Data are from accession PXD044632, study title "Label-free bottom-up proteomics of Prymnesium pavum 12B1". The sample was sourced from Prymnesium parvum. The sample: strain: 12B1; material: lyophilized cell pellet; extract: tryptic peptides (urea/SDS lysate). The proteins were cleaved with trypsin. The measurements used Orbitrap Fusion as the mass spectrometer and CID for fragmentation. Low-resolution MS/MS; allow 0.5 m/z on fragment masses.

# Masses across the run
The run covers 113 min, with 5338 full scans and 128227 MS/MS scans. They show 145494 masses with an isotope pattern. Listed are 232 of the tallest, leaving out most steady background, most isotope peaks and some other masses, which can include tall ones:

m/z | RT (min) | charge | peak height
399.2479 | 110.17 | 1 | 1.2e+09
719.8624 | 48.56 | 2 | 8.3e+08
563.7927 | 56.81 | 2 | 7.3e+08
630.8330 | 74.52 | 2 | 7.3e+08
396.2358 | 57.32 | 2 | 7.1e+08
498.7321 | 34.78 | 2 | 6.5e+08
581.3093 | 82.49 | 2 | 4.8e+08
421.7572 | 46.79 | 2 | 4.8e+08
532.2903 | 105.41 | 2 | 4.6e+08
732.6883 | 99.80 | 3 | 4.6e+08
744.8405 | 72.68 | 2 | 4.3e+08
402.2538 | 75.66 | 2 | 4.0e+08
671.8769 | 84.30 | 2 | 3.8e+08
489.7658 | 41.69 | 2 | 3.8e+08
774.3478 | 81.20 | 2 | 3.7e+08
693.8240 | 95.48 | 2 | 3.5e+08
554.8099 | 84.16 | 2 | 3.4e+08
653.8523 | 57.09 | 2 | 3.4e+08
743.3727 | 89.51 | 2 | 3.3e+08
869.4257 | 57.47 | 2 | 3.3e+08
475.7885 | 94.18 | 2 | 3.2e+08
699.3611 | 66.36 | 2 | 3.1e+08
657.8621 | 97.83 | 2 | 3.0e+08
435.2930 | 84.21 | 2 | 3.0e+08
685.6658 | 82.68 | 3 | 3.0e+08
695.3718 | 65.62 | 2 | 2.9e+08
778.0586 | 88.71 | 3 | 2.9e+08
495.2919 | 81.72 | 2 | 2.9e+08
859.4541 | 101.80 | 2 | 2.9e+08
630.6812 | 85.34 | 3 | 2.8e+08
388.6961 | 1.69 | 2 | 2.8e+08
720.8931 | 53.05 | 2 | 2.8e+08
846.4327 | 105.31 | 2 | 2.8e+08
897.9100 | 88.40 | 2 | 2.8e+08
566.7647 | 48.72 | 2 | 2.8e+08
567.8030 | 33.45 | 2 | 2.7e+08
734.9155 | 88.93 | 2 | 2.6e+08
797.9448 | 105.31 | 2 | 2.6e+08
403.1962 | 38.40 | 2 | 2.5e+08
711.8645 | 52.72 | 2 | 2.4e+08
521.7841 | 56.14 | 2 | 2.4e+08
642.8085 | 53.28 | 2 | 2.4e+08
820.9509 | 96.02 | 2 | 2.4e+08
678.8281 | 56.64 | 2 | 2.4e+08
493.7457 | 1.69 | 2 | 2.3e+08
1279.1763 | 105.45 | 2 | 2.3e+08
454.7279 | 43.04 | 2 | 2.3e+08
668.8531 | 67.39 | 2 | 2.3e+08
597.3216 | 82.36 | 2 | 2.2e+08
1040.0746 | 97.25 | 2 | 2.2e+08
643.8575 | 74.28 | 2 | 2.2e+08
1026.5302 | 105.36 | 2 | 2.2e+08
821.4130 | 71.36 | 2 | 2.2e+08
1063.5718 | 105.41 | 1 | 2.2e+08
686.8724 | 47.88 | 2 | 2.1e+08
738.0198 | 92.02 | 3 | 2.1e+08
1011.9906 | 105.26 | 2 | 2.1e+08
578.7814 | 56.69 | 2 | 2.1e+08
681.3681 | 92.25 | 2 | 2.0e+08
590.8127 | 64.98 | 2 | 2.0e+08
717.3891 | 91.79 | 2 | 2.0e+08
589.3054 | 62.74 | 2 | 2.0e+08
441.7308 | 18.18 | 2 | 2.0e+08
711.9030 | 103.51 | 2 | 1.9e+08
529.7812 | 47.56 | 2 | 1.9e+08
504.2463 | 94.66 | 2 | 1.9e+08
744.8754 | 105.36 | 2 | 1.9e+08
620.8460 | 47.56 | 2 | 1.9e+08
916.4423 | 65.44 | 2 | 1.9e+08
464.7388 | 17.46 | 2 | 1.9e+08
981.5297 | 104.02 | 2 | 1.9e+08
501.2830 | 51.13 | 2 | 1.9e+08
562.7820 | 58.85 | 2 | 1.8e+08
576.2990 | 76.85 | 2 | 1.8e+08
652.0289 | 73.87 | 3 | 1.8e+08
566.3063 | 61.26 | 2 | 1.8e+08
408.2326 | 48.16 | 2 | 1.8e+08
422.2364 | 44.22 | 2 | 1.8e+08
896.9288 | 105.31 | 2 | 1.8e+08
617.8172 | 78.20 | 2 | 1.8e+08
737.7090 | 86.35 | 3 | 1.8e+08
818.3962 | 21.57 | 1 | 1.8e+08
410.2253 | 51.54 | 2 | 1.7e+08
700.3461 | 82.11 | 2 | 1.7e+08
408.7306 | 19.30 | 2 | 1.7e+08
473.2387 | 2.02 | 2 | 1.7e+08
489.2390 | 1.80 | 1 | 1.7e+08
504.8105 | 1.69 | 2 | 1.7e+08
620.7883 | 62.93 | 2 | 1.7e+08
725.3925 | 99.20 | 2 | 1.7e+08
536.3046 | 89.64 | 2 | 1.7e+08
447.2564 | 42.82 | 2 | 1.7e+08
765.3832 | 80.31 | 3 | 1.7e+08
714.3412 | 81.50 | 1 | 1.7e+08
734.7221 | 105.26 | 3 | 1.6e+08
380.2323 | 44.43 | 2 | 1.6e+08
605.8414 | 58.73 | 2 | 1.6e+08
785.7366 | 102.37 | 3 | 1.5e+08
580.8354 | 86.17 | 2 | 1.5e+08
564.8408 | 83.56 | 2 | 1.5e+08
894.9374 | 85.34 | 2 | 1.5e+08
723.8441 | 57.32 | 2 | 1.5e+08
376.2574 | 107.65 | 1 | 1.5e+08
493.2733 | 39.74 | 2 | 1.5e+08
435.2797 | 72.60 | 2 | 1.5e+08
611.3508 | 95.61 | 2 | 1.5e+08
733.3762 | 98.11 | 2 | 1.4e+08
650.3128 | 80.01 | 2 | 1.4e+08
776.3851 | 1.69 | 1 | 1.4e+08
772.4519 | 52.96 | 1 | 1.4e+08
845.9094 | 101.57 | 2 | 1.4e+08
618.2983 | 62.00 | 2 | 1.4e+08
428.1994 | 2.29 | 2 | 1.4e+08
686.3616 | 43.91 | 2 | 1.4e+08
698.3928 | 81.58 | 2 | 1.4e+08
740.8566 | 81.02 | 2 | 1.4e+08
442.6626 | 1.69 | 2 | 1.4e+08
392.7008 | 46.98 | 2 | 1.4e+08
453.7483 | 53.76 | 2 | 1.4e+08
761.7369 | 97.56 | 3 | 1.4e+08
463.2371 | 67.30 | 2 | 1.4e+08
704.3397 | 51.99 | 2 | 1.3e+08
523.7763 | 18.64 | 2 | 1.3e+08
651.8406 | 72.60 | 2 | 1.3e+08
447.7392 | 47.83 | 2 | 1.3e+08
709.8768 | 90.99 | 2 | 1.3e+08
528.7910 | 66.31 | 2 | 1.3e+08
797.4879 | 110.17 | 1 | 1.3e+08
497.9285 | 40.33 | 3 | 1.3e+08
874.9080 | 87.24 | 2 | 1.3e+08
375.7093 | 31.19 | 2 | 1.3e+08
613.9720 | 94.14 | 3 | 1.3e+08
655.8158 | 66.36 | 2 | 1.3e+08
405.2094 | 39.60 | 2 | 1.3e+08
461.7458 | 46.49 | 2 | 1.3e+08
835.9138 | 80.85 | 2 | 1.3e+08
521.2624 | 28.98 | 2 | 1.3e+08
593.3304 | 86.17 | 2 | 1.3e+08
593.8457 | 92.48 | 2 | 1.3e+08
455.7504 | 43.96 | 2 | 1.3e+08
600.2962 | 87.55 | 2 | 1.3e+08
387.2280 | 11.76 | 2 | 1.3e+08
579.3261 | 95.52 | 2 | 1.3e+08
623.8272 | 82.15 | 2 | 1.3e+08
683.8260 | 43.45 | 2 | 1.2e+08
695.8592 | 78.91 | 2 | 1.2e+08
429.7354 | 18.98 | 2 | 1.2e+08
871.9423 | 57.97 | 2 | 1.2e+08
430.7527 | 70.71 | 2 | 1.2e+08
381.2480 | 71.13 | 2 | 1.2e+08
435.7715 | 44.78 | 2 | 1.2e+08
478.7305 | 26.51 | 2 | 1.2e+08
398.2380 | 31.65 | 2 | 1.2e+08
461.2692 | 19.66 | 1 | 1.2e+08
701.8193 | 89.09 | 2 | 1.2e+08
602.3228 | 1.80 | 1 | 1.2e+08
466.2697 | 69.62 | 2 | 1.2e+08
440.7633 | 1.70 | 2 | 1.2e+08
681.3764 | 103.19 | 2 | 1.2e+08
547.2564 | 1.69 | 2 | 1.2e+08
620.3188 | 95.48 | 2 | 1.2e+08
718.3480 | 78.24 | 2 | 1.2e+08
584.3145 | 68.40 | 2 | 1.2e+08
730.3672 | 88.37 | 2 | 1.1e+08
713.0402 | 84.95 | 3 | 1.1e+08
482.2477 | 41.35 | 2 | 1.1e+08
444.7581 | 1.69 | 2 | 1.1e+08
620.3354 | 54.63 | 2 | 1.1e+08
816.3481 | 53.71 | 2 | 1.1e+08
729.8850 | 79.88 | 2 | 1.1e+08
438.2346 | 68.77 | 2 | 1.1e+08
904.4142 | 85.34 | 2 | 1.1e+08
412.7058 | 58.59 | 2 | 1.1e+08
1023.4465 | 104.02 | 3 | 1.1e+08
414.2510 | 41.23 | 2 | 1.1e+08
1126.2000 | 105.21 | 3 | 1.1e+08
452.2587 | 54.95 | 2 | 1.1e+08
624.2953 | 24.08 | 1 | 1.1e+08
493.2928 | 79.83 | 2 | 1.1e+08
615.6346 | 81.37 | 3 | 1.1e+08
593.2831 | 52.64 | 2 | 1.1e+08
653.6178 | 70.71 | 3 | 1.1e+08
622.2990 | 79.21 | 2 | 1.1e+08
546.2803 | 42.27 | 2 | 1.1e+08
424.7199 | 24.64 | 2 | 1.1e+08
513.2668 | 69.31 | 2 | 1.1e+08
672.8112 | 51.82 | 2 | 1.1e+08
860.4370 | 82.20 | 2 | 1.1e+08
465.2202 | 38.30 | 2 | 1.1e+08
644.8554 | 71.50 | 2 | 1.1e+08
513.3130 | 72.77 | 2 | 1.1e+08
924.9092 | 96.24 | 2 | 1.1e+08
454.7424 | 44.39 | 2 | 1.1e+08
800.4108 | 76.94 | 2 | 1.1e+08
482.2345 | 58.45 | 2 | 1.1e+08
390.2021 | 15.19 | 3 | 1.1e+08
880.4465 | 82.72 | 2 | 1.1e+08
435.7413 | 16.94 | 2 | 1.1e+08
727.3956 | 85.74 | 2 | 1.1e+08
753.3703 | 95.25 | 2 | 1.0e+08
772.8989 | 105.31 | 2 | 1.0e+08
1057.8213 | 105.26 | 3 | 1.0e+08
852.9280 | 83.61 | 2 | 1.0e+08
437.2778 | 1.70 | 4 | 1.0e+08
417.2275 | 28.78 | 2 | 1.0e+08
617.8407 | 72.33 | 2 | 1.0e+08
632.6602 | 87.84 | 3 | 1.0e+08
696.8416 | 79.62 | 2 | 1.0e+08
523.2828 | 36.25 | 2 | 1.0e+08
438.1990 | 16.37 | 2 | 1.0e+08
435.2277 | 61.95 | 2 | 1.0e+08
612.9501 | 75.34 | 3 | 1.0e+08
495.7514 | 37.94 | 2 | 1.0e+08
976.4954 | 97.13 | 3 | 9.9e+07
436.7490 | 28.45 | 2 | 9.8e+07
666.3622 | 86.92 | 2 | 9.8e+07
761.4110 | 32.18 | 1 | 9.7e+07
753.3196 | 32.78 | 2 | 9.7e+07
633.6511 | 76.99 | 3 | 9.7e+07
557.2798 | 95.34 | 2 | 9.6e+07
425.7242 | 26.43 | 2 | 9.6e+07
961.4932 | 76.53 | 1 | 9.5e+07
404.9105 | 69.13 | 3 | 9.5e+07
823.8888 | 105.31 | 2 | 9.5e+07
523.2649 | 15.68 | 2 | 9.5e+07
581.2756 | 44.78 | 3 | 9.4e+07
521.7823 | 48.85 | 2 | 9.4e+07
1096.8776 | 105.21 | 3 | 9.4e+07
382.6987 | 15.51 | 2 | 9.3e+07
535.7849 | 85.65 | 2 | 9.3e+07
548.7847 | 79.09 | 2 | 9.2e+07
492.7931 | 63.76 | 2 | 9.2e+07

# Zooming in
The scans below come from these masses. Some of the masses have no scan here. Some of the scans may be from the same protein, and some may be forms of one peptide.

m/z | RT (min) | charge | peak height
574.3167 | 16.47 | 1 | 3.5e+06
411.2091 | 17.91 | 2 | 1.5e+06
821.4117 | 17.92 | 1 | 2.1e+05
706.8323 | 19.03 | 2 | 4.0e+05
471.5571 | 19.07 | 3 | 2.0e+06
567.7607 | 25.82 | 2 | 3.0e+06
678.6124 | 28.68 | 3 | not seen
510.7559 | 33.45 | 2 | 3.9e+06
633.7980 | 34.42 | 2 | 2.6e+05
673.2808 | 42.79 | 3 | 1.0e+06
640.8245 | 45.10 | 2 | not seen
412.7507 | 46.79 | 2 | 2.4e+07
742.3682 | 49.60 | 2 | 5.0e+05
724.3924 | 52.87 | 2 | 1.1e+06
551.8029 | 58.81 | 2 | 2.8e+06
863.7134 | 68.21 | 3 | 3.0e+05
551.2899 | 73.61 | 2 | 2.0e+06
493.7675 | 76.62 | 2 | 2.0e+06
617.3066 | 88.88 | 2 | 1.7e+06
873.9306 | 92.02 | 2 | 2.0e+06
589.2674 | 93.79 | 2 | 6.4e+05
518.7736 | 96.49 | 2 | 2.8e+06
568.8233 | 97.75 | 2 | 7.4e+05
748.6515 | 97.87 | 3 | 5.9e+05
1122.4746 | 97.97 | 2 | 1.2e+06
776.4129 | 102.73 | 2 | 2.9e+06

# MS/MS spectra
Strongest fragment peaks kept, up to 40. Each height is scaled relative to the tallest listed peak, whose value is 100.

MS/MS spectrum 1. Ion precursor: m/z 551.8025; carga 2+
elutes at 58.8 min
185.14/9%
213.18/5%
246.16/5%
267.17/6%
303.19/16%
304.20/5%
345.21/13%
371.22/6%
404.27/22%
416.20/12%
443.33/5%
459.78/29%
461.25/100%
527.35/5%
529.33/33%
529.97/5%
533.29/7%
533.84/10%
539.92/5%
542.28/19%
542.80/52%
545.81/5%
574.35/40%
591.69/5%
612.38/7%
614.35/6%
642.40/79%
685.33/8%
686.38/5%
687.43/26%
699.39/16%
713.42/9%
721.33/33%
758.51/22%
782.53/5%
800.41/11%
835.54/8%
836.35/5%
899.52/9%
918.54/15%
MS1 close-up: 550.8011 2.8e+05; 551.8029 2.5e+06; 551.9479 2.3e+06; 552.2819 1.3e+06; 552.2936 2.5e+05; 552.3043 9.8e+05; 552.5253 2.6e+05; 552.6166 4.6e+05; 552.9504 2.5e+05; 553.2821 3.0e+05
Explained peaks: y2 +AR at 246.16, y3 +G at 303.19, y4 +T at 404.27, y5 +G at 461.25, y6 +L at 574.35, y7 +L at 687.43, y8 +A at 758.51, y9 +C[Carbamidomethyl] at 918.54, y9(2+) at 459.78, b2 +IA at 185.14, b3 +C[Carbamidomethyl] at 345.21, b4 +A at 416.20, b5 +L at 529.33, b6 +L at 642.40, b7 +G at 699.39, b8 +T at 800.41, y5-H2O at 443.33, b8-H2O at 782.53, a6 at 614.35, prec-H2O(2+) at 542.80
Peptide candidates: {"IAC[Carbamidomethyl]ALLGTGAR": 0.99}
Source protein: Uncharacterized protein (AB1Y20_006652, A0AB34J172)

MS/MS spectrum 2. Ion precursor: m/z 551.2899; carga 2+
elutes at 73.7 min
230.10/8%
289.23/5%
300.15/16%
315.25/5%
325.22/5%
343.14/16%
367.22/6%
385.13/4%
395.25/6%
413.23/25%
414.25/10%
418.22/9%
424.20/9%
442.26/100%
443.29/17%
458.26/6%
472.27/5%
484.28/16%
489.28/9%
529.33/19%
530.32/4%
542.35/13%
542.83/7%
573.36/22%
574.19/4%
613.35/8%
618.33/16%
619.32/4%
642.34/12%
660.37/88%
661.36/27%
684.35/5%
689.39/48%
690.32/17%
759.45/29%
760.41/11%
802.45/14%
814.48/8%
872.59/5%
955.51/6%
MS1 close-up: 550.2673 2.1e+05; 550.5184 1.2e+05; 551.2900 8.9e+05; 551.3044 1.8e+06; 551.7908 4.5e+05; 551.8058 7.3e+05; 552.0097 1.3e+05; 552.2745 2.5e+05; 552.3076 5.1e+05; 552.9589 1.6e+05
Explained peaks: y3 +AAK at 289.23, y4 +E at 418.22, y5 +A at 489.28, y6 +E at 618.33, y7 +A at 689.39, y8 +L at 802.45, y9(2+) +L at 458.26, b3 +ADL at 300.15, b4 +L at 413.23, b5 +A at 484.28, b6 +E at 613.35, b7 +A at 684.35, b10 +EAA at 955.51, y5-NH3 at 472.27, b4-H2O at 395.25, a4 at 385.13, prec-H2O(2+) at 542.35, y6 M+1 at 619.32, y7 M+1 at 690.32
Peptide candidates: {"ADLLAEAEAAK": 0.99}
Source protein: Cilia- and flagella-associated protein 36 (AB1Y20_014720, A0AB34IDY0)

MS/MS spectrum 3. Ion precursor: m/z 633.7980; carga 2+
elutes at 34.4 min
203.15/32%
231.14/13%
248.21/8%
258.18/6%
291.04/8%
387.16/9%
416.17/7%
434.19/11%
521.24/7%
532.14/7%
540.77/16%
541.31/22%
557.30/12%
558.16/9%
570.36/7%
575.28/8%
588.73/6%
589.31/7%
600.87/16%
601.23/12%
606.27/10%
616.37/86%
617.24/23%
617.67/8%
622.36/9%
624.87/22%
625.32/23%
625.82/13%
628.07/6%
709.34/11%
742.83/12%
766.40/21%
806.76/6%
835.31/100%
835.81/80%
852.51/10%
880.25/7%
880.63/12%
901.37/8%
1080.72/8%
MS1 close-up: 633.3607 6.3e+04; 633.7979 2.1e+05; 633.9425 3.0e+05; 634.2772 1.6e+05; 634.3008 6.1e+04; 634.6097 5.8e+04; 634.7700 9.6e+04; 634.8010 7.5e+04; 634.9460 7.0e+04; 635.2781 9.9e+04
Explained peaks: y3 +GSK at 291.04, y7 at 709.34, y8 +G at 766.40, y9 +N at 880.63, y11 +AE at 1080.72, y11(2+) at 540.77, b3 +SVA at 258.18, b4 +E at 387.16, prec-H2O(2+) at 624.87
Peptide candidates: {"SVAENGPSSFGSK": 0.99}
Source protein: Uncharacterized protein (AB1Y20_007223, A0AB34IWW6)

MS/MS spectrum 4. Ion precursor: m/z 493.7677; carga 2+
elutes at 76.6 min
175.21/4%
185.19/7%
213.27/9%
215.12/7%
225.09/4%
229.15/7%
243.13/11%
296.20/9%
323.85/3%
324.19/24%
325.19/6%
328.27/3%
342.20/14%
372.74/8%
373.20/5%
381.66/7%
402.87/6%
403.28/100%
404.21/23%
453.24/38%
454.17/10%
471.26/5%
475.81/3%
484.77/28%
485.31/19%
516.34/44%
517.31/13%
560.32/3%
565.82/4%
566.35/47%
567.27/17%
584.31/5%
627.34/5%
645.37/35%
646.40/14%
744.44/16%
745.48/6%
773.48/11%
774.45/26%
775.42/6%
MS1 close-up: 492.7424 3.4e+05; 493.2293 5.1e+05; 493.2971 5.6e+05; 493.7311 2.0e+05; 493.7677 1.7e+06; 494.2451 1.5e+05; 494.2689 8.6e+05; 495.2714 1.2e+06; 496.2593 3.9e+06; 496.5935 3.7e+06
Explained peaks: y1 +R at 175.21, y3 +PM at 403.28, y4 +L at 516.34, y5 +E at 645.37, y6 +V at 744.44, y6(2+) at 372.74, b2 +EL at 243.13, b3 +V at 342.20, b4 +E at 471.26, b5 +L at 584.31, y5-H2O at 627.34, b2-H2O at 225.09, b3-H2O at 324.19, b4-H2O at 453.24, b5-H2O at 566.35, a2 at 215.12, prec-H2O(2+) at 484.77, y3 M+1 at 404.21, b4-H2O M+1 at 454.17, y4 M+1 at 517.31, b5-H2O M+1 at 567.27, y5 M+1 at 646.40, y6 M+1 at 745.48
Peptide candidates: {"ELVELPMR": 0.99}
Source protein: Vesicle-fusing ATPase (AB1Y20_005178, A0AB34J5U5)

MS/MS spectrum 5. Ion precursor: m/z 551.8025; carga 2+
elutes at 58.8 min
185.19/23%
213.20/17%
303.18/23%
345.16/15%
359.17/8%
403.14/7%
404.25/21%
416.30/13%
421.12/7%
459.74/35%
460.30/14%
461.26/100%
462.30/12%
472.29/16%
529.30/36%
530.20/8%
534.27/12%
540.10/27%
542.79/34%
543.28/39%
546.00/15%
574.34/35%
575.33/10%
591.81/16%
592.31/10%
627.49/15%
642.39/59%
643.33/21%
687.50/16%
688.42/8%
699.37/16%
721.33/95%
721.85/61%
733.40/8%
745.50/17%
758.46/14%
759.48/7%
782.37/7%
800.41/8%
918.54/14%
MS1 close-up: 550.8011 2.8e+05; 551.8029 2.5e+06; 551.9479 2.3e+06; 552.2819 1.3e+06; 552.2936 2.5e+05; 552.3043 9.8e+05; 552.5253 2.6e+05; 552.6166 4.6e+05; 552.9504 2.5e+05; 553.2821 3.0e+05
Same precursor as scan 1 and at about the same time. Shared peaks include scan 1's y3, y4, y5, y6, y7, y8, y9 and y9(2+).
Explained peaks: y3 +GAR at 303.18, y4 +T at 404.25, y5 +G at 461.26, y6 +L at 574.34, y7 +L at 687.50, y8 +A at 758.46, y9 +C[Carbamidomethyl] at 918.54, y9(2+) at 459.74, b2 +IA at 185.19, b3 +C[Carbamidomethyl] at 345.16, b4 +A at 416.30, b5 +L at 529.30, b6 +L at 642.39, b7 +G at 699.37, b8 +T at 800.41, b8-H2O at 782.37, prec-H2O(2+) at 543.28, y5 M+1 at 462.30, b5 M+1 at 530.20, y6 M+1 at 575.33, b6 M+1 at 643.33, y7 M+1 at 688.42, y8 M+1 at 759.48
Peptide candidates: {"IAC[Carbamidomethyl]ALLGTGAR": 0.99}
Source protein: Uncharacterized protein (AB1Y20_006652, A0AB34J172)

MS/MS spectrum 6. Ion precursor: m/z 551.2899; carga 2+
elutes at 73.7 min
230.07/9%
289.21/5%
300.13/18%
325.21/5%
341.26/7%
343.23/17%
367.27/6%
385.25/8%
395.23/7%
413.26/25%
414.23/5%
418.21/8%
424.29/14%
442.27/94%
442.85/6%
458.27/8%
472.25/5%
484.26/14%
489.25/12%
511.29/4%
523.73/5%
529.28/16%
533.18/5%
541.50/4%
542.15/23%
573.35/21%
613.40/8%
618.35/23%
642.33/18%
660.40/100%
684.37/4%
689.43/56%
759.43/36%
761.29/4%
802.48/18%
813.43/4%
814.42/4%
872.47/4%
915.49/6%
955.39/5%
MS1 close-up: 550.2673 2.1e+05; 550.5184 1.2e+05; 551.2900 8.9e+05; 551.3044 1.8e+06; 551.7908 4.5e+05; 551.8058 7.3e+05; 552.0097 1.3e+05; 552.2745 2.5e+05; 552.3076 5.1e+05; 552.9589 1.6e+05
The same precursor as scan 2 and at about the same time. The peaks in common include scan 2's b10, y3, y4, y5, y6, y7, y8 and y9(2+).
Explained peaks: y3 +AAK at 289.21, y4 +E at 418.21, y5 +A at 489.25, y6 +E at 618.35, y7 +A at 689.43, y8 +L at 802.48, y9 +L at 915.49, y9(2+) at 458.27, b3 +ADL at 300.13, b4 +L at 413.26, b5 +A at 484.26, b6 +E at 613.40, b7 +A at 684.37, b8 +E at 813.43, b10 +AA at 955.39, y5-NH3 at 472.25, b4-H2O at 395.23, a4 at 385.25, prec-H2O(2+) at 542.15, b4 M+1 at 414.23
Peptide candidates: {"ADLLAEAEAAK": 0.99}
Source protein: Cilia- and flagella-associated protein 36 (AB1Y20_014720, A0AB34IDY0)

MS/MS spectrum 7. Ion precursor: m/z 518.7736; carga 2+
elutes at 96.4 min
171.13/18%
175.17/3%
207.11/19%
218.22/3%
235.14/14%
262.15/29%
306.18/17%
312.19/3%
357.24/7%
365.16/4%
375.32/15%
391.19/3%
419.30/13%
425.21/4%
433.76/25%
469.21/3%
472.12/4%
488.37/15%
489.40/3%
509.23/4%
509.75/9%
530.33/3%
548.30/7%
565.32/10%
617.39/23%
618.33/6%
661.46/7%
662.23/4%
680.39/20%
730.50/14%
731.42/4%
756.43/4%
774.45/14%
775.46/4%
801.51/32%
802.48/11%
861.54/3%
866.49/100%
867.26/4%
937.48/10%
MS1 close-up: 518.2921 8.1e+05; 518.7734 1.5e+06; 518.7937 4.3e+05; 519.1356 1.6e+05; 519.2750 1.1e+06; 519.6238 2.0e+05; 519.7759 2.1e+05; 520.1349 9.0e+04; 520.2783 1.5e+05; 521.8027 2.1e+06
Explained peaks: y2 +AK at 218.22, y3 +F at 365.16, y5 +SL at 565.32, y6 +D at 680.39, y7 +W at 866.49, y7(2+) at 433.76, y8 +A at 937.48, y8(2+) at 469.21, b2 +VA at 171.13, b3 +W at 357.24, b4 +D at 472.12, y5-NH3 at 548.30, b7-H2O at 801.51, prec-H2O(2+) at 509.75, b7-H2O M+1 at 802.48
Peptide candidates: {"VAWDSLFAK": 0.99}
Source protein: transketolase (AB1Y20_017013, A0AB34IB24)

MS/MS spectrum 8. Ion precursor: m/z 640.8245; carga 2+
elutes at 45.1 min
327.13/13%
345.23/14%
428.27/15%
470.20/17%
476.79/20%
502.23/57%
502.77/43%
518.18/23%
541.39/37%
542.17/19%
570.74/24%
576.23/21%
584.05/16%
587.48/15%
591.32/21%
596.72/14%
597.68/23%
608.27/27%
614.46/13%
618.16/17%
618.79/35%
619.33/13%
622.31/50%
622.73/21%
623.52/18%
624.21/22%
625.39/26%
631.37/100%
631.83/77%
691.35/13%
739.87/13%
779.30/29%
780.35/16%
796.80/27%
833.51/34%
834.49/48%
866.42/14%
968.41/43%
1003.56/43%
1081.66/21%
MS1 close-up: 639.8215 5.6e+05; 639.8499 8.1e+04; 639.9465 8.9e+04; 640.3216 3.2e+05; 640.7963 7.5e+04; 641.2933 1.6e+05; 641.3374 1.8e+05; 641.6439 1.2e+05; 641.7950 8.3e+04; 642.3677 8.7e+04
Explained peaks: nothing assigned
Peptide candidates: none found

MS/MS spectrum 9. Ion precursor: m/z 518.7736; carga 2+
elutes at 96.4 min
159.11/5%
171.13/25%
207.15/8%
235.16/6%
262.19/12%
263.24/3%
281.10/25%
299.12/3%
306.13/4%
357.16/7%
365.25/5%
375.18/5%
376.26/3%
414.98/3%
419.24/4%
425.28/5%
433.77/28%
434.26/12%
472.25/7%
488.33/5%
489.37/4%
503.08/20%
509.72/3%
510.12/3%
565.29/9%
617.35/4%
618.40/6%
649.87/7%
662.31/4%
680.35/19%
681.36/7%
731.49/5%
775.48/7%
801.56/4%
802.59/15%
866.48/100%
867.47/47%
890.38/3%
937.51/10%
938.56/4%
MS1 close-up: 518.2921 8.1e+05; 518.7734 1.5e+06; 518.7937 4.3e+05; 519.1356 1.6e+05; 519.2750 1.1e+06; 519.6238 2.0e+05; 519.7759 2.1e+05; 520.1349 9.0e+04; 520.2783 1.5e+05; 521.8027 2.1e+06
The same precursor as scan 7 and at about the same time. Shared peaks include that scan's b3, b4, y3, y5, y6, y7, y7(2+) and y8.
Explained peaks: y3 +FAK at 365.25, y5 +SL at 565.29, y6 +D at 680.35, y7 +W at 866.48, y7(2+) at 433.77, y8 +A at 937.51, b2 +VA at 171.13, b3 +W at 357.16, b4 +D at 472.25, b8 at 890.38, y6-H2O at 662.31, Imm-W at 159.11, y6 M+1 at 681.36, y7 M+1 at 867.47, y8 M+1 at 938.56
Peptide candidates: {"VAWDSLFAK": 0.99}
Source protein: transketolase (AB1Y20_017013, A0AB34IB24)

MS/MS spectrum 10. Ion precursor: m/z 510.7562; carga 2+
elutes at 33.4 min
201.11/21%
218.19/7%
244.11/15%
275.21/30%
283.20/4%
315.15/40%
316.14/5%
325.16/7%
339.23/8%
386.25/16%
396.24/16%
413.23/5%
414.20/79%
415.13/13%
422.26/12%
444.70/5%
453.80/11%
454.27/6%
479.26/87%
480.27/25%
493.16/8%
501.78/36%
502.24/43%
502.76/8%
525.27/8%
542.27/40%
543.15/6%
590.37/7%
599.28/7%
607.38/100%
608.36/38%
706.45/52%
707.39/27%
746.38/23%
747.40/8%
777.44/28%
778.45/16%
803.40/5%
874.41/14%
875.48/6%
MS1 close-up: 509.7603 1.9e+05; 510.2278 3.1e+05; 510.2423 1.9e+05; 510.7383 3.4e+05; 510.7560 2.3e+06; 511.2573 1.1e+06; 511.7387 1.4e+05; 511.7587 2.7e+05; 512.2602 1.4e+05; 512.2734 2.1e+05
Explained peaks: y2 +AK at 218.19, y3 +G at 275.21, y4 +F at 422.26, y5 +G at 479.26, y6 +Q at 607.38, y7 +V at 706.45, y8 +A at 777.44, y9(2+) +E at 453.80, b3 +GGE at 244.11, b4 +A at 315.15, b5 +V at 414.20, b6 +Q at 542.27, b7 +G at 599.28, b8 +F at 746.38, b9 +G at 803.40, b10 +A at 874.41, y2-NH3 at 201.11, y6-NH3 at 590.37, b5-H2O at 396.24, b6-NH3 at 525.27, a5 at 386.25, prec-H2O(2+) at 502.24, b5 M+1 at 415.13, y5 M+1 at 480.27, b6 M+1 at 543.15, y6 M+1 at 608.36, y7 M+1 at 707.39, b8 M+1 at 747.40, y8 M+1 at 778.45, b10 M+1 at 875.48
Peptide candidates: {"GGEAVQGFGAK": 0.99}
Source protein: Uncharacterized protein (AB1Y20_021944, A0AB34JFN8)

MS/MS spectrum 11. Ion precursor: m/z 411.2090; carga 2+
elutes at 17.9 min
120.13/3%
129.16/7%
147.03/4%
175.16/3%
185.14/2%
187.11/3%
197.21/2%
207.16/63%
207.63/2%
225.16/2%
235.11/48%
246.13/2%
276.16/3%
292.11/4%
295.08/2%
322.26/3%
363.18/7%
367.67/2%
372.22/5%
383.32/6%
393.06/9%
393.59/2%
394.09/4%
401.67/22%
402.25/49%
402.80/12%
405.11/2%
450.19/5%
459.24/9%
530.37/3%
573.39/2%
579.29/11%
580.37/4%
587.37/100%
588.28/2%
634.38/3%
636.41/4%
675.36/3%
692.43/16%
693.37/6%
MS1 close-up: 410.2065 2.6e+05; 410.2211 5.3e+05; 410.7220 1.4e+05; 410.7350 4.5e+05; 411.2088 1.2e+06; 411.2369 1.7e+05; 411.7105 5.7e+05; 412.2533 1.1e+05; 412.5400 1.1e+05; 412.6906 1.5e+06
Explained peaks: y1 +K at 147.03, y4 +GPA at 372.22, y5 +S at 459.24, y6 +A at 530.37, y7 +G at 587.37, y8(2+) +F at 367.67, b2 +SF at 235.11, b3 +G at 292.11, b4 +A at 363.18, b5 +S at 450.19, b8 +GPA at 675.36, y1-H2O at 129.16, a2 at 207.16, prec-H2O(2+) at 402.25, Imm-F at 120.13, y7 M+1 at 588.28
Peptide candidates: {"SFGASGPAK": 0.99}
Source protein: transketolase (AB1Y20_017013, A0AB34IB24)

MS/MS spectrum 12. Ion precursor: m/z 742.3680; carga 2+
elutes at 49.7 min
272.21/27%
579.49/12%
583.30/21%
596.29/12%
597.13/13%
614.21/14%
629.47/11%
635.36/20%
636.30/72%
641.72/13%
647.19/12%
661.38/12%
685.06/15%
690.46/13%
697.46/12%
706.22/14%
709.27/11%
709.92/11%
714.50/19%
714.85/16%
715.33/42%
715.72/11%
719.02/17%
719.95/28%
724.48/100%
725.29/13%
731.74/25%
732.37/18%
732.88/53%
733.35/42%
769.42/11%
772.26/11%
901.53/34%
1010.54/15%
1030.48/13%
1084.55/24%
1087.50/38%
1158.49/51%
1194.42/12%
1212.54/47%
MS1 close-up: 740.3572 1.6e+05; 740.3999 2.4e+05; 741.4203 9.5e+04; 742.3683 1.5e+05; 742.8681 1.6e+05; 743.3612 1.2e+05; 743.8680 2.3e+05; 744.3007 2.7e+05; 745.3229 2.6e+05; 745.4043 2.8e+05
Explained peaks: y2 +PR at 272.21, y6 at 715.33, y8 +GE at 901.53, y9 +E at 1030.48, y10 +G at 1087.50, y11 +A at 1158.49, y12(2+) +I at 636.30, b6 at 583.30, b8 +GE at 769.42, b11 +GEE at 1084.55, b12 +Q at 1212.54, prec-H2O(2+) at 732.88
Peptide candidates: {"LVIAGEGEGEEQPR": 0.99}
Source protein: tRNA threonylcarbamoyladenosine biosynthesis protein TsaE (AB1Y20_020630, A0AB34JZX7)

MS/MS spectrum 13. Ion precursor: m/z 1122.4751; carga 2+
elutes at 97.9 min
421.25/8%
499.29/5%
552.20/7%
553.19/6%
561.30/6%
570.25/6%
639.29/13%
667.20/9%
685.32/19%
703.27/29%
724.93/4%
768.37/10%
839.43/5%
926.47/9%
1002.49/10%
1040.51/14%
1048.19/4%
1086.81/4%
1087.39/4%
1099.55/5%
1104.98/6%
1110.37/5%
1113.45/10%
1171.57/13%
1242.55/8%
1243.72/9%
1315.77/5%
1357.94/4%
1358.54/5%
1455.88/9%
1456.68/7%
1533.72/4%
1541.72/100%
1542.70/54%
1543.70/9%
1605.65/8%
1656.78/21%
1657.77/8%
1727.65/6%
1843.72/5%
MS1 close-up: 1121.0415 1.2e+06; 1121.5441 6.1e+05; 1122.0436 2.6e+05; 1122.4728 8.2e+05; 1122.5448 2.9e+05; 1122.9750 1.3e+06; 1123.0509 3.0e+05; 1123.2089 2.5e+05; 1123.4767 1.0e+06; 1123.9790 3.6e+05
Explained peaks: y3 +FVR at 421.25, y4 +M at 552.20, y5 +S at 639.29, y6 +E at 768.37, y7 +A at 839.43, y8 +S at 926.47, y9 +N at 1040.51, y10 +M at 1171.57, y11 +A at 1242.55, y14 +PSD at 1541.72, y15 +D at 1656.78, y16 +A at 1727.65, b8 at 703.27, b11 +PSD at 1002.49, b17 at 1605.65, b6-H2O at 499.29, b7-H2O at 570.25, b8-H2O at 685.32, prec-H2O(2+) at 1113.45, y14 M+1 at 1542.70, y15 M+1 at 1657.77
Peptide candidates: {"AATTGDADPSDAMNSAESMFVR": 0.99}
Source protein: Uncharacterized protein (AB1Y20_021944, A0AB34JFN8)

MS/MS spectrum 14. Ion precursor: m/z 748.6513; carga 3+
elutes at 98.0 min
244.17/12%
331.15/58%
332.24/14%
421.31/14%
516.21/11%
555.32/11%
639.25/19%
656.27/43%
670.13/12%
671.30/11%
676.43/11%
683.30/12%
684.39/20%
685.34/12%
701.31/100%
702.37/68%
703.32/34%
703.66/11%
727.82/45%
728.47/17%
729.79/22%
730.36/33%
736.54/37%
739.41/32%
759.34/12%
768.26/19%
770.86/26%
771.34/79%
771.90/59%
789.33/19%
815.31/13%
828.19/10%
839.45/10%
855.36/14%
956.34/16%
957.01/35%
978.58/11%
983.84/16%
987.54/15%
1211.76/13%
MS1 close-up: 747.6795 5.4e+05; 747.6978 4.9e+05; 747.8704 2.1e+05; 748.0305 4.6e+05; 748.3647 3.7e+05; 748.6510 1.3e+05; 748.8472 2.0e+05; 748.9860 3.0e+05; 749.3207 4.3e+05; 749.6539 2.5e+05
Same neutral mass as scan 13, at another charge and at about the same time. The peaks in common include scan 13's y3, y5, y6 and y7.
Explained peaks: y3 +FVR at 421.31, y5 +SM at 639.25, y6 +E at 768.26, y7 +A at 839.45, y14(2+) at 771.34, b3 +AAT at 244.17, b15(2+) at 703.66, y16-H2O(2+) at 855.36, b16-H2O(2+) at 729.79
Peptide candidates: {"AATTGDADPSDAMNSAESMFVR": 0.90}
Source protein: Uncharacterized protein (AB1Y20_021944, A0AB34JFN8)

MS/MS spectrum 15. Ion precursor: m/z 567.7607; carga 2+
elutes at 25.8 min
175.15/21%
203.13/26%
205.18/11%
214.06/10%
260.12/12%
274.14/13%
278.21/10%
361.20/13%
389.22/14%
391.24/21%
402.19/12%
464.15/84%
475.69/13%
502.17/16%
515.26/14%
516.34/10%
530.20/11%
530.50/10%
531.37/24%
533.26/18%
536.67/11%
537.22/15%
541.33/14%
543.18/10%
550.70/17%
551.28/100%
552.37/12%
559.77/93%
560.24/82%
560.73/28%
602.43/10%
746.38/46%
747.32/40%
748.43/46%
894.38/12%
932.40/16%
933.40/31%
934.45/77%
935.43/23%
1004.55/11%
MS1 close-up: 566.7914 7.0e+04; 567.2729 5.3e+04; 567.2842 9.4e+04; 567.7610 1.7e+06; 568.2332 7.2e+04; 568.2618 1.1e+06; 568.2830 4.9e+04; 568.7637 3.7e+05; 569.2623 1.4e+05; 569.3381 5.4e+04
Explained peaks: y3 +NLR at 402.19, y4 +Q at 530.20, y6 +SE at 746.38, y8 +GE at 932.40, y9(2+) +A at 502.17, b2 +MA at 203.13, b3 +G at 260.12, b4 +E at 389.22, a4 at 361.20, y1 or a2 at 175.15
Peptide candidates: {"MAGESEQNLR": 0.90}
Source protein: Vesicle-fusing ATPase (AB1Y20_005178, A0AB34J5U5)

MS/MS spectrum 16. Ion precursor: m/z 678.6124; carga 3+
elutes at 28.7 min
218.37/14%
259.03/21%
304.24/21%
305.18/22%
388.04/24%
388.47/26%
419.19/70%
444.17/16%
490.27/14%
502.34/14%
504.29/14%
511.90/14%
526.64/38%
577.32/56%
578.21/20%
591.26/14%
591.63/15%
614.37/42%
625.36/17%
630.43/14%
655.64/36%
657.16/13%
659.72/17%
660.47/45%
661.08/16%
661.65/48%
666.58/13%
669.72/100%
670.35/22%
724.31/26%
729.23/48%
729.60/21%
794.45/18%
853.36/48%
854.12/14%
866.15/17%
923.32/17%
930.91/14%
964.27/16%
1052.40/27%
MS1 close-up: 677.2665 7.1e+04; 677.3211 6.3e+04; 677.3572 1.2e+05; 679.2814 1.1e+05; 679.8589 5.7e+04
Explained peaks: y2 +ER at 304.24, y3 +D at 419.19, y4 +A at 490.27, y5 +S at 577.32, y6 +M[Oxidation] at 724.31, y7 +E at 853.36, b8 at 794.45, b9 +E at 923.32, b10 +E at 1052.40, b10(2+) at 526.64, b11(2+) +E at 591.63, b12(2+) +E at 655.64, b13(2+) +M[Oxidation] at 729.23, b16(2+) +SAD at 866.15, y5 M+1 at 578.21
Peptide candidates: {"IANHSAAEEEEEM[Oxidation]SADER": 0.99}
Source protein: Cilia- and flagella-associated protein 36 (AB1Y20_014720, A0AB34IDY0)

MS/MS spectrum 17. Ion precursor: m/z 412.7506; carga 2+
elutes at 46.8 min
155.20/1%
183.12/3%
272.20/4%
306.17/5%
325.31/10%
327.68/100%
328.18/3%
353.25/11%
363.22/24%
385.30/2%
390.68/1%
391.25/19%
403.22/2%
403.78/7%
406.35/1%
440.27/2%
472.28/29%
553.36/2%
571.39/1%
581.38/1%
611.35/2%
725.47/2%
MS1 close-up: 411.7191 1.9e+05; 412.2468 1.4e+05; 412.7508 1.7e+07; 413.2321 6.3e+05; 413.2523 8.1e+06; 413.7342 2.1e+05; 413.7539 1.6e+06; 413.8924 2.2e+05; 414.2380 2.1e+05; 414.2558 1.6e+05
Explained peaks: y2 +PR at 272.20, y3 +L at 385.30, b4 at 440.27, b5 +L at 553.36, prec-H2O(2+) at 403.78
Peptide candidates: {"PTLQLPR": 0.30, "AAPSLLPR": 0.05, "another sequence or form": 0.65}
Another sequence also explains some of the peaks.

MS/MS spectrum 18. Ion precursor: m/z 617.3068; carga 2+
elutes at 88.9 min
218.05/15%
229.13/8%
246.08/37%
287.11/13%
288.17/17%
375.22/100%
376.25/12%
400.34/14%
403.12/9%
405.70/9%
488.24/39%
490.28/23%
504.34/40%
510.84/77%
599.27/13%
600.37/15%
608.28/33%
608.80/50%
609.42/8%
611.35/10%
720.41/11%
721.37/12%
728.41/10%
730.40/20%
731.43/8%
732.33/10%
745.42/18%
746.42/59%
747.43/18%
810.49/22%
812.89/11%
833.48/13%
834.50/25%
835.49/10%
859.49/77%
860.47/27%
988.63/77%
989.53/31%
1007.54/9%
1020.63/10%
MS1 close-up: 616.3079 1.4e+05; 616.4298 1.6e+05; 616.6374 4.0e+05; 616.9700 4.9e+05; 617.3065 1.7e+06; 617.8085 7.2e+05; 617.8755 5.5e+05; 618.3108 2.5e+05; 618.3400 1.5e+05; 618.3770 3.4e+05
Explained peaks: y2 +LR at 288.17, y3 +S at 375.22, y4 +E at 504.34, y6 +EL at 746.42, y7 +L at 859.49, y8 +E at 988.63, b2 +NM at 246.08, b4 +EL at 488.24, b6 +EL at 730.40, y5-NH3 at 600.37, y6-H2O at 728.41, b2-NH3 at 229.13, b5-H2O at 599.27, a2 at 218.05, prec-H2O(2+) at 608.80, y3 M+1 at 376.25, b6 M+1 at 731.43, y6 M+1 at 747.43, y7 M+1 at 860.47, y8 M+1 at 989.53
Peptide candidates: {"NMELELESLR": 0.99}
Source protein: Cilia- and flagella-associated protein 36 (AB1Y20_014720, A0AB34IDY0)

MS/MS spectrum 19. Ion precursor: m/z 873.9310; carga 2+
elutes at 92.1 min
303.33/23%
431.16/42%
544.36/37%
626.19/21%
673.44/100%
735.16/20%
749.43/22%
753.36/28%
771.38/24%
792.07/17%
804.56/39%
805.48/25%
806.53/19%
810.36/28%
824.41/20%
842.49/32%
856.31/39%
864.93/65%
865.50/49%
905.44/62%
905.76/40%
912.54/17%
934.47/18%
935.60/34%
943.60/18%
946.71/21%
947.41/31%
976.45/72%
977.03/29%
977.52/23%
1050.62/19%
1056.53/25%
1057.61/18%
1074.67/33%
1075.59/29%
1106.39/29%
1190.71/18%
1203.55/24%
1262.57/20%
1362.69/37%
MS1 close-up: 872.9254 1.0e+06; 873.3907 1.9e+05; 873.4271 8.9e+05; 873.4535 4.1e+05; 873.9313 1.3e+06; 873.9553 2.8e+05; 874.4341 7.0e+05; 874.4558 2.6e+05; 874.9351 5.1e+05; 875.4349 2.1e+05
Explained peaks: y2 +QR at 303.33, y3 +Q at 431.16, y4 +L at 544.36, y5 +E at 673.44, y6 +M at 804.56, y7 +T at 905.44, y8 +A at 976.45, y9 +V at 1075.59, y10 +D at 1190.71, y12 +GD at 1362.69, b8 at 771.38, b9 +A at 842.49, b10 +T at 943.60, b11 +M at 1074.67, b12 +E at 1203.55, b8-H2O at 753.36, b9-H2O at 824.41, b11-H2O at 1056.53, prec-H2O(2+) at 864.93, y6 M+1 at 805.48
Peptide candidates: {"ASLLGDDVATMELQQR": 0.99}
Source protein: Cilia- and flagella-associated protein 36 (AB1Y20_014720, A0AB34IDY0)

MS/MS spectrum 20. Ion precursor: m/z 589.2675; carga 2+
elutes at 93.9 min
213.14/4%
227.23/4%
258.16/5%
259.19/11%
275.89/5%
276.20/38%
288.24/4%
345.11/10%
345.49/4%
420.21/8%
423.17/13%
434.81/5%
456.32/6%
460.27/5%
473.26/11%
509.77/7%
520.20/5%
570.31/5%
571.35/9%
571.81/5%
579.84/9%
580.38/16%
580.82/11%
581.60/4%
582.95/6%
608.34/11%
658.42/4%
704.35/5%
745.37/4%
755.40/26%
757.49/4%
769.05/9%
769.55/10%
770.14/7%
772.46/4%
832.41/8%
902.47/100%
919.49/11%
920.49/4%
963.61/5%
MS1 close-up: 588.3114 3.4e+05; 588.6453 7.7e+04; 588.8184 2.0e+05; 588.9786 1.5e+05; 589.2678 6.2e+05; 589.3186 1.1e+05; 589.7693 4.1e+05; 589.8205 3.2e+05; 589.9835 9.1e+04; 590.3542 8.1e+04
Explained peaks: y4 at 420.21, y6 +GM at 608.34, y7 +F at 755.40, y8 +F at 902.47, b2 +FQ at 276.20, b3 +F at 423.17, b4 +F at 570.31, y3-NH3 at 288.24, b2-H2O at 258.16, b2-NH3 at 259.19, prec-H2O(2+) at 580.38
Peptide candidates: {"FQFFGMDASK": 0.90}
Source protein: Vesicle-fusing ATPase (AB1Y20_005178, A0AB34J5U5)

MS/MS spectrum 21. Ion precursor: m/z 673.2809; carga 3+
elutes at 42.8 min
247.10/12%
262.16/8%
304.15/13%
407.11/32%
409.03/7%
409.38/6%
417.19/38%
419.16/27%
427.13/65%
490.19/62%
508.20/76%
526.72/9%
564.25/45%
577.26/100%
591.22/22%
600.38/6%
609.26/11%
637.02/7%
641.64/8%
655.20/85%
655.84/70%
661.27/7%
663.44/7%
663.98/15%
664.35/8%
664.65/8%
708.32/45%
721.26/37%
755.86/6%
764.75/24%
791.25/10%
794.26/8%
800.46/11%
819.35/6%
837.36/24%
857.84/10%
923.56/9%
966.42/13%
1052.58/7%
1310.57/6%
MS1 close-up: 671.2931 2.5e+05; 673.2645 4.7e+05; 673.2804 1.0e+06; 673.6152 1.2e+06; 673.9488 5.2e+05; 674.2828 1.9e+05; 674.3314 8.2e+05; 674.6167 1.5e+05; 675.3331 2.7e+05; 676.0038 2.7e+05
Relative to scan 16, the neutral mass is about 15.99 Da lighter. Recurring here: scan 16's b10, b10(2+), b11(2+), b12(2+), y2, y3, y4 and y5. Shifted by that mass, divided by the ion's charge: scan 16's b13(2+) to 721.26, b16(2+) to 857.84, y6 to 708.32, y7 to 837.36.
Explained peaks: y2 +ER at 304.15, y3 +D at 419.16, y4 +A at 490.19, y5 +S at 577.26, y6 +M at 708.32, y7 +E at 837.36, y8 +E at 966.42, b5(2+) at 262.16, b8 +AAE at 794.26, b9 +E at 923.56, b10 +E at 1052.58, b10(2+) at 526.72, b11(2+) +E at 591.22, b12 +E at 1310.57, b12(2+) at 655.84, b13(2+) +M at 721.26, b14(2+) +S at 764.75, b15(2+) +A at 800.46, b16(2+) +D at 857.84, y7-H2O at 819.35, b14-H2O(2+) at 755.86
Peptide candidates: {"IANHSAAEEEEEMSADER": 0.99}
Source protein: Cilia- and flagella-associated protein 36 (AB1Y20_014720, A0AB34IDY0)

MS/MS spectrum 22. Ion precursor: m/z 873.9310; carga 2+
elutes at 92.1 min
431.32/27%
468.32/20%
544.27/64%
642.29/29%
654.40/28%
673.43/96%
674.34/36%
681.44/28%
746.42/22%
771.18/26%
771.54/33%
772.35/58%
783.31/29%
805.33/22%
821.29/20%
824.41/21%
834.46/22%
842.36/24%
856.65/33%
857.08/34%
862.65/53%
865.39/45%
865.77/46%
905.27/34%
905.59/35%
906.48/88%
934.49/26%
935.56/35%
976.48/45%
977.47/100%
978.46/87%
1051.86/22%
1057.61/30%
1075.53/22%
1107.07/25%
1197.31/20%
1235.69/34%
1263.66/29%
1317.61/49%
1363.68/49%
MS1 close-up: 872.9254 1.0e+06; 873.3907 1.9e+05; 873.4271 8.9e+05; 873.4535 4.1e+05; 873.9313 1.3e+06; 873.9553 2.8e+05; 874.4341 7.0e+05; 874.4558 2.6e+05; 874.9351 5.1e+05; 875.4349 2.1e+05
Same precursor as scan 19 and at about the same time. Shared peaks include scan 19's b8, b9, y3, y4, y5, y7, y8 and y9.
Explained peaks: y3 +QQR at 431.32, y4 +L at 544.27, y5 +E at 673.43, y7 +TM at 905.59, y8 +A at 976.48, y9 +V at 1075.53, b8 at 771.54, b9 +A at 842.36, b7-H2O at 654.40, b9-H2O at 824.41, prec-H2O(2+) at 865.39, prec-NH3(2+) at 865.77, y5 M+1 at 674.34
Peptide candidates: {"ASLLGDDVATMELQQR": 0.90}
Source protein: Cilia- and flagella-associated protein 36 (AB1Y20_014720, A0AB34IDY0)

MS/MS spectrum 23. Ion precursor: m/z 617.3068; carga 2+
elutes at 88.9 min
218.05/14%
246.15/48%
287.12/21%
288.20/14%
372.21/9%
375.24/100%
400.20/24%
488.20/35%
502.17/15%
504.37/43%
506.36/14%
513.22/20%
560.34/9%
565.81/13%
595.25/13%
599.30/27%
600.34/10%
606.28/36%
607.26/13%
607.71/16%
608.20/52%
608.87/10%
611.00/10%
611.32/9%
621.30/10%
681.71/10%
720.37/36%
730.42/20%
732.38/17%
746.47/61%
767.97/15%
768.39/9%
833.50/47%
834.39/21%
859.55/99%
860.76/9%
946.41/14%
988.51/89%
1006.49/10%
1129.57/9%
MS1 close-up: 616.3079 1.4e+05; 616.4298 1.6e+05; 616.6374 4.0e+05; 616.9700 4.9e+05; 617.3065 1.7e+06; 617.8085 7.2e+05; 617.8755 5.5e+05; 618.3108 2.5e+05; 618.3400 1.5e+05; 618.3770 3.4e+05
The same precursor as scan 18 and at about the same time. The peaks in common include scan 18's b2, b4, b6, y4, y6, y7 and y8.
Explained peaks: y4 at 504.37, y6 +EL at 746.47, y7 +L at 859.55, y8 +E at 988.51, y9(2+) +M at 560.34, b2 +NM at 246.15, b4 +EL at 488.20, b6 +EL at 730.42, b8 +ES at 946.41, a2 at 218.05, y3 or b3 at 375.24, b5-H2O or y5-H2O at 599.30, prec-H2O(2+) at 608.20
Peptide candidates: {"NMELELESLR": 0.99}
Source protein: Cilia- and flagella-associated protein 36 (AB1Y20_014720, A0AB34IDY0)

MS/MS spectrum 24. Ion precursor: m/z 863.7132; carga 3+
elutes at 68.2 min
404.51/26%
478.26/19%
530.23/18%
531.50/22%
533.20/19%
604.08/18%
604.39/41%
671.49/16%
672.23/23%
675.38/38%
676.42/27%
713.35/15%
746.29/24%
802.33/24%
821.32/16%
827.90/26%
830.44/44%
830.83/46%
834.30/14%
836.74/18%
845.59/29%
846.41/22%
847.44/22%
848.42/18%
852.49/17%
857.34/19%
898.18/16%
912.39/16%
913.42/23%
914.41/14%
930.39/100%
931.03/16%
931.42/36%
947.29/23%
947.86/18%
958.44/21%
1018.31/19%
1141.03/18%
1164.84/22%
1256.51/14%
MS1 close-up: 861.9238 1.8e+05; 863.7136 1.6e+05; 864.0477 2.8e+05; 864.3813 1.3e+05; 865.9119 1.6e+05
Explained peaks: y5 at 533.20, y6 +A at 604.39, y7 +A at 675.38, y8 +A at 746.29, y10 +SN at 947.29, y11 +A at 1018.31, y17(2+) at 830.83, b7 at 671.49, b8 +M at 802.33, b9 +Q at 930.39, b9-H2O at 912.39, b9-NH3 or b18-H2O(2+) at 913.42
Peptide candidates: {"ALDGANEMQPQATDEASNAAAEEAGK": 0.90}
Source protein: WW domain-containing protein (AB1Y20_002640, A0AB34J9M6)

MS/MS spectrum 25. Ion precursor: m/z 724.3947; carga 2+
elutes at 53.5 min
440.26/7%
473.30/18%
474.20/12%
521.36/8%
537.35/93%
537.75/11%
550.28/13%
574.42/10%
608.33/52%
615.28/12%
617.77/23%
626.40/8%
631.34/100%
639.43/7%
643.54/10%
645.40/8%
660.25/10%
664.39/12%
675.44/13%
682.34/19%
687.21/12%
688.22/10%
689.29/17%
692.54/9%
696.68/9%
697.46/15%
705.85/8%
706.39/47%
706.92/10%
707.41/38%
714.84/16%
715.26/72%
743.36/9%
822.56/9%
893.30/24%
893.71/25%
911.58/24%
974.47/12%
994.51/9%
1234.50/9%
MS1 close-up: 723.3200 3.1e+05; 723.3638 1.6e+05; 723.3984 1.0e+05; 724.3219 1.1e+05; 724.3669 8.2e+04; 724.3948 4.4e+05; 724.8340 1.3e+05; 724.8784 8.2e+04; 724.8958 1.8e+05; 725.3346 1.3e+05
Explained peaks: y4 at 440.26, y5 +P at 537.35, y6 +A at 608.33, y8 +VD at 822.56, y10 +AT at 994.51, y13(2+) +PVA at 631.34, b7 at 626.40, b10 +VDA at 911.58, y7-NH3 at 706.39, prec-H2O(2+) at 715.26
Peptide candidates: {"SVPVAATVDAPPPAR": 0.90}
Source protein: Vesicle-fusing ATPase (AB1Y20_005178, A0AB34J5U5)

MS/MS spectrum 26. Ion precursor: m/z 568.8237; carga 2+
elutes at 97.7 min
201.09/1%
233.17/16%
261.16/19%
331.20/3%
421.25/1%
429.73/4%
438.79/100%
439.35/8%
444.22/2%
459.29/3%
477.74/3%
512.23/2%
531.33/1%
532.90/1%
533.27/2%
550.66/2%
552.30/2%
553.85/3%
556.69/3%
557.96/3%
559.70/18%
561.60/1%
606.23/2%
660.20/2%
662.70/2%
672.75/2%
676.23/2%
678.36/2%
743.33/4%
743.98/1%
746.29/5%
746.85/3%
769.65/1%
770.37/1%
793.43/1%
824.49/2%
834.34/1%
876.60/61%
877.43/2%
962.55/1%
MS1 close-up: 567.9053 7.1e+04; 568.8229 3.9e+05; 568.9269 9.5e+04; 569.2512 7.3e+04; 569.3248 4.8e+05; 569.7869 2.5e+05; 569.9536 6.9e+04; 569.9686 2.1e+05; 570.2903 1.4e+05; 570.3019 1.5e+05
Explained peaks: y3 +GVR at 331.20, y4 +L at 444.22, y6 +FS at 678.36, y8 +PT at 876.60, y8(2+) at 438.79, b2 +FL at 261.16, b4 +PT at 459.29, b9 at 962.55, y8-H2O(2+) at 429.73, a2 at 233.17, prec-H2O(2+) at 559.70, y8 M+1 at 877.43
Peptide candidates: {"FLPTFSLGVR": 0.99}
Source protein: Septin-type G domain-containing protein (AB1Y20_017398, A0AB34JL57)

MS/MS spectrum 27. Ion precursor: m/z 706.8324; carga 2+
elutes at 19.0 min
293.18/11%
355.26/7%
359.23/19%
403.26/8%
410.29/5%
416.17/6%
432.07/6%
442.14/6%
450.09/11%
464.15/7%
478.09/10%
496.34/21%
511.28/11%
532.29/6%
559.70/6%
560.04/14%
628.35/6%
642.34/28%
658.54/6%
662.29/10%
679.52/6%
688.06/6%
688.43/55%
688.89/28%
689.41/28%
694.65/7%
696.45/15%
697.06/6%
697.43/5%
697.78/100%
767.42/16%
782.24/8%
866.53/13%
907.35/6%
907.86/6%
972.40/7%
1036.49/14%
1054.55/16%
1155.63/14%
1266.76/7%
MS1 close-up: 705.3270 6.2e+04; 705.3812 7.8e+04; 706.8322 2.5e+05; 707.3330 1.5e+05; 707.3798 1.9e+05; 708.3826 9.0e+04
Explained peaks: y3 +PDK at 359.23, y4 +H at 496.34, y6 +TV at 696.45, y7 +A at 767.42, y8 +V at 866.53, y11 +DSS at 1155.63, y12(2+) +Q at 642.34, b10 at 1054.55, y6-NH3 at 679.52, b3-H2O at 355.26, b4-H2O at 442.14, b6-H2O at 628.35, b10-H2O at 1036.49, prec-H2O(2+) at 697.78
Peptide candidates: {"EQDSSVATVHPDK": 0.99}
Source protein: Vesicle-fusing ATPase (AB1Y20_005178, A0AB34J5U5)

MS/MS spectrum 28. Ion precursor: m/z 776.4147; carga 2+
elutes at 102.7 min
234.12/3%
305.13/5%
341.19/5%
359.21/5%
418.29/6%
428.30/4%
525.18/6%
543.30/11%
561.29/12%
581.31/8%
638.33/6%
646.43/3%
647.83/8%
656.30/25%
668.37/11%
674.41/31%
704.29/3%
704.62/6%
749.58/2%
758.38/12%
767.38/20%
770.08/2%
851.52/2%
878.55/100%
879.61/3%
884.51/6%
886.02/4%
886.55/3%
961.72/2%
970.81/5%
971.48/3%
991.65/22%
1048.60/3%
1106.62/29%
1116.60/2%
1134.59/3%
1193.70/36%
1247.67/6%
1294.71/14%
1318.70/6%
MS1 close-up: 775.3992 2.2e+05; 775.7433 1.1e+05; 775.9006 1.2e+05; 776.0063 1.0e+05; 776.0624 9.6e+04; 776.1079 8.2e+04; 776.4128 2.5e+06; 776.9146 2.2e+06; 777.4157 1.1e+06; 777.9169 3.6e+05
Explained peaks: y2 +SK at 234.12, y3 +A at 305.13, y5 +YL at 581.31, y6 +S at 668.37, y8 +PL at 878.55, y9 +L at 991.65, y10 +D at 1106.62, y11 +S at 1193.70, y12 +T at 1294.71, y12(2+) at 647.83, y13(2+) +L at 704.62, b4 at 359.21, b6 +SD at 561.29, b7 +L at 674.41, b9 +PL at 884.51, b10 +S at 971.48, b11 +Y at 1134.59, b12 +L at 1247.67, b13 +A at 1318.70, b4-H2O at 341.19, b5-H2O at 428.30, b6-H2O at 543.30, b7-H2O at 656.30, b11-H2O at 1116.60, a7 at 646.43, prec-H2O(2+) at 767.38, y8 M+1 at 879.61
Peptide candidates: {"SGLTSDLPLSYLASK": 0.99}
Source protein: transketolase (AB1Y20_017013, A0AB34IB24)

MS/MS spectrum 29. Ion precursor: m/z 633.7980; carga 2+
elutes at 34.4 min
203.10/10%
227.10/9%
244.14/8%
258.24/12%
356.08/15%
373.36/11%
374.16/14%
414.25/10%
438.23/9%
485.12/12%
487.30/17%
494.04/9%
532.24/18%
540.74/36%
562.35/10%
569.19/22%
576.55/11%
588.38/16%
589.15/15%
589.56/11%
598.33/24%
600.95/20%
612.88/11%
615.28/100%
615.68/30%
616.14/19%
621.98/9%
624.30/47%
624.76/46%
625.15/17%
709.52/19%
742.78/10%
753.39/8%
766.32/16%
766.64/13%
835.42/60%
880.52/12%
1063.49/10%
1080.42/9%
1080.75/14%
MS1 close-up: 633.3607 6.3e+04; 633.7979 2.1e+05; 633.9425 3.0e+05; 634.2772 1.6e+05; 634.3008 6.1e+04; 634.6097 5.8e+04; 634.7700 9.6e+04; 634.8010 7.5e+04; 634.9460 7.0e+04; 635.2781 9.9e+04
Same precursor as scan 3 and at about the same time. The peaks in common include that scan's b3, y7, y8, y9, y11 and y11(2+).
Explained peaks: y4 at 438.23, y7 +PSS at 709.52, y8 +G at 766.32, y9 +N at 880.52, y11 +AE at 1080.75, y11(2+) at 540.74, b3 +SVA at 258.24, y11-NH3 at 1063.49, prec-H2O(2+) at 624.30
Peptide candidates: {"SVAENGPSSFGSK": 0.99}
Source protein: Uncharacterized protein (AB1Y20_007223, A0AB34IWW6)

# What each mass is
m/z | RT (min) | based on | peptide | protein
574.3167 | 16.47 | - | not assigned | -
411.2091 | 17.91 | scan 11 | SFGASGPAK | transketolase (A0AB34IB24)
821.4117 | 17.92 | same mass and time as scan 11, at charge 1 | SFGASGPAK | transketolase (A0AB34IB24)
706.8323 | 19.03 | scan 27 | EQDSSVATVHPDK | Vesicle-fusing ATPase (A0AB34J5U5)
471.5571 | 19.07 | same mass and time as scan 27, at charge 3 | EQDSSVATVHPDK | Vesicle-fusing ATPase (A0AB34J5U5)
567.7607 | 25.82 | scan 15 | MAGESEQNLR | Vesicle-fusing ATPase (A0AB34J5U5)
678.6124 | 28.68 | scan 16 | IANHSAAEEEEEM[Oxidation]SADER | Cilia- and flagella-associated protein 36 (A0AB34IDY0)
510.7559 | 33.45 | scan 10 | GGEAVQGFGAK | Uncharacterized protein (A0AB34JFN8)
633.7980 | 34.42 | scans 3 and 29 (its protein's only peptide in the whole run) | SVAENGPSSFGSK | Uncharacterized protein (A0AB34IWW6) (rests on one peptide)
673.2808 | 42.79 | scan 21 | IANHSAAEEEEEMSADER | Cilia- and flagella-associated protein 36 (A0AB34IDY0)
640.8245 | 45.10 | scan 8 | not assigned | -
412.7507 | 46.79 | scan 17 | PTLQLPR (only a guess) | -
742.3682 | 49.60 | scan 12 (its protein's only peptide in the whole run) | LVIAGEGEGEEQPR | tRNA threonylcarbamoyladenosine biosynthesis protein TsaE (A0AB34JZX7) (rests on one peptide)
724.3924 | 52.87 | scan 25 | SVPVAATVDAPPPAR | Vesicle-fusing ATPase (A0AB34J5U5)
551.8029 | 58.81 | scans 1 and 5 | IAC[Carbamidomethyl]ALLGTGAR | Uncharacterized protein (A0AB34J172)
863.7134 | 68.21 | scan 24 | ALDGANEMQPQATDEASNAAAEEAGK | WW domain-containing protein (A0AB34J9M6)
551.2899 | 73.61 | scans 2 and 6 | ADLLAEAEAAK | Cilia- and flagella-associated protein 36 (A0AB34IDY0)
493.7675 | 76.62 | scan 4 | ELVELPMR | Vesicle-fusing ATPase (A0AB34J5U5)
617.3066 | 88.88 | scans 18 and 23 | NMELELESLR | Cilia- and flagella-associated protein 36 (A0AB34IDY0)
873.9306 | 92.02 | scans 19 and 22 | ASLLGDDVATMELQQR | Cilia- and flagella-associated protein 36 (A0AB34IDY0)
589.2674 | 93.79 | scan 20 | FQFFGMDASK | Vesicle-fusing ATPase (A0AB34J5U5)
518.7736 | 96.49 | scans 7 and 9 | VAWDSLFAK | transketolase (A0AB34IB24)
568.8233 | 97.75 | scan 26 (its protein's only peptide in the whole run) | FLPTFSLGVR | Septin-type G domain-containing protein (A0AB34JL57) (rests on one peptide)
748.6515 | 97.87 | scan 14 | AATTGDADPSDAMNSAESMFVR | Uncharacterized protein (A0AB34JFN8)
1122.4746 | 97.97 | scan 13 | AATTGDADPSDAMNSAESMFVR | Uncharacterized protein (A0AB34JFN8)
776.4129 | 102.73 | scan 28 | SGLTSDLPLSYLASK | transketolase (A0AB34IB24)

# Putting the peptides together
- Scans 2, 6, 16, 18, 19, 21, 22 and 23: 4 peptides of Cilia- and flagella-associated protein 36 (AB1Y20_014720, A0AB34IDY0). These scans cover residues 113-122, 131-148, 398-413 and 428-438 of its 441 residues.
- Scans 4, 15, 20, 25 and 27: 5 peptides of Vesicle-fusing ATPase (AB1Y20_005178, A0AB34J5U5). These scans cover residues 70-84, 116-128, 307-314, 367-376 and 592-601 of its 888 residues.
- Scans 7, 9, 11 and 28: 3 peptides of transketolase (AB1Y20_017013, A0AB34IB24). These scans cover residues 16-30, 363-371 and 680-688 of its 728 residues.
- Scans 10, 13 and 14: 2 peptides of Uncharacterized protein (AB1Y20_021944, A0AB34JFN8). These scans cover residues 75-85 and 148-169 of its 305 residues.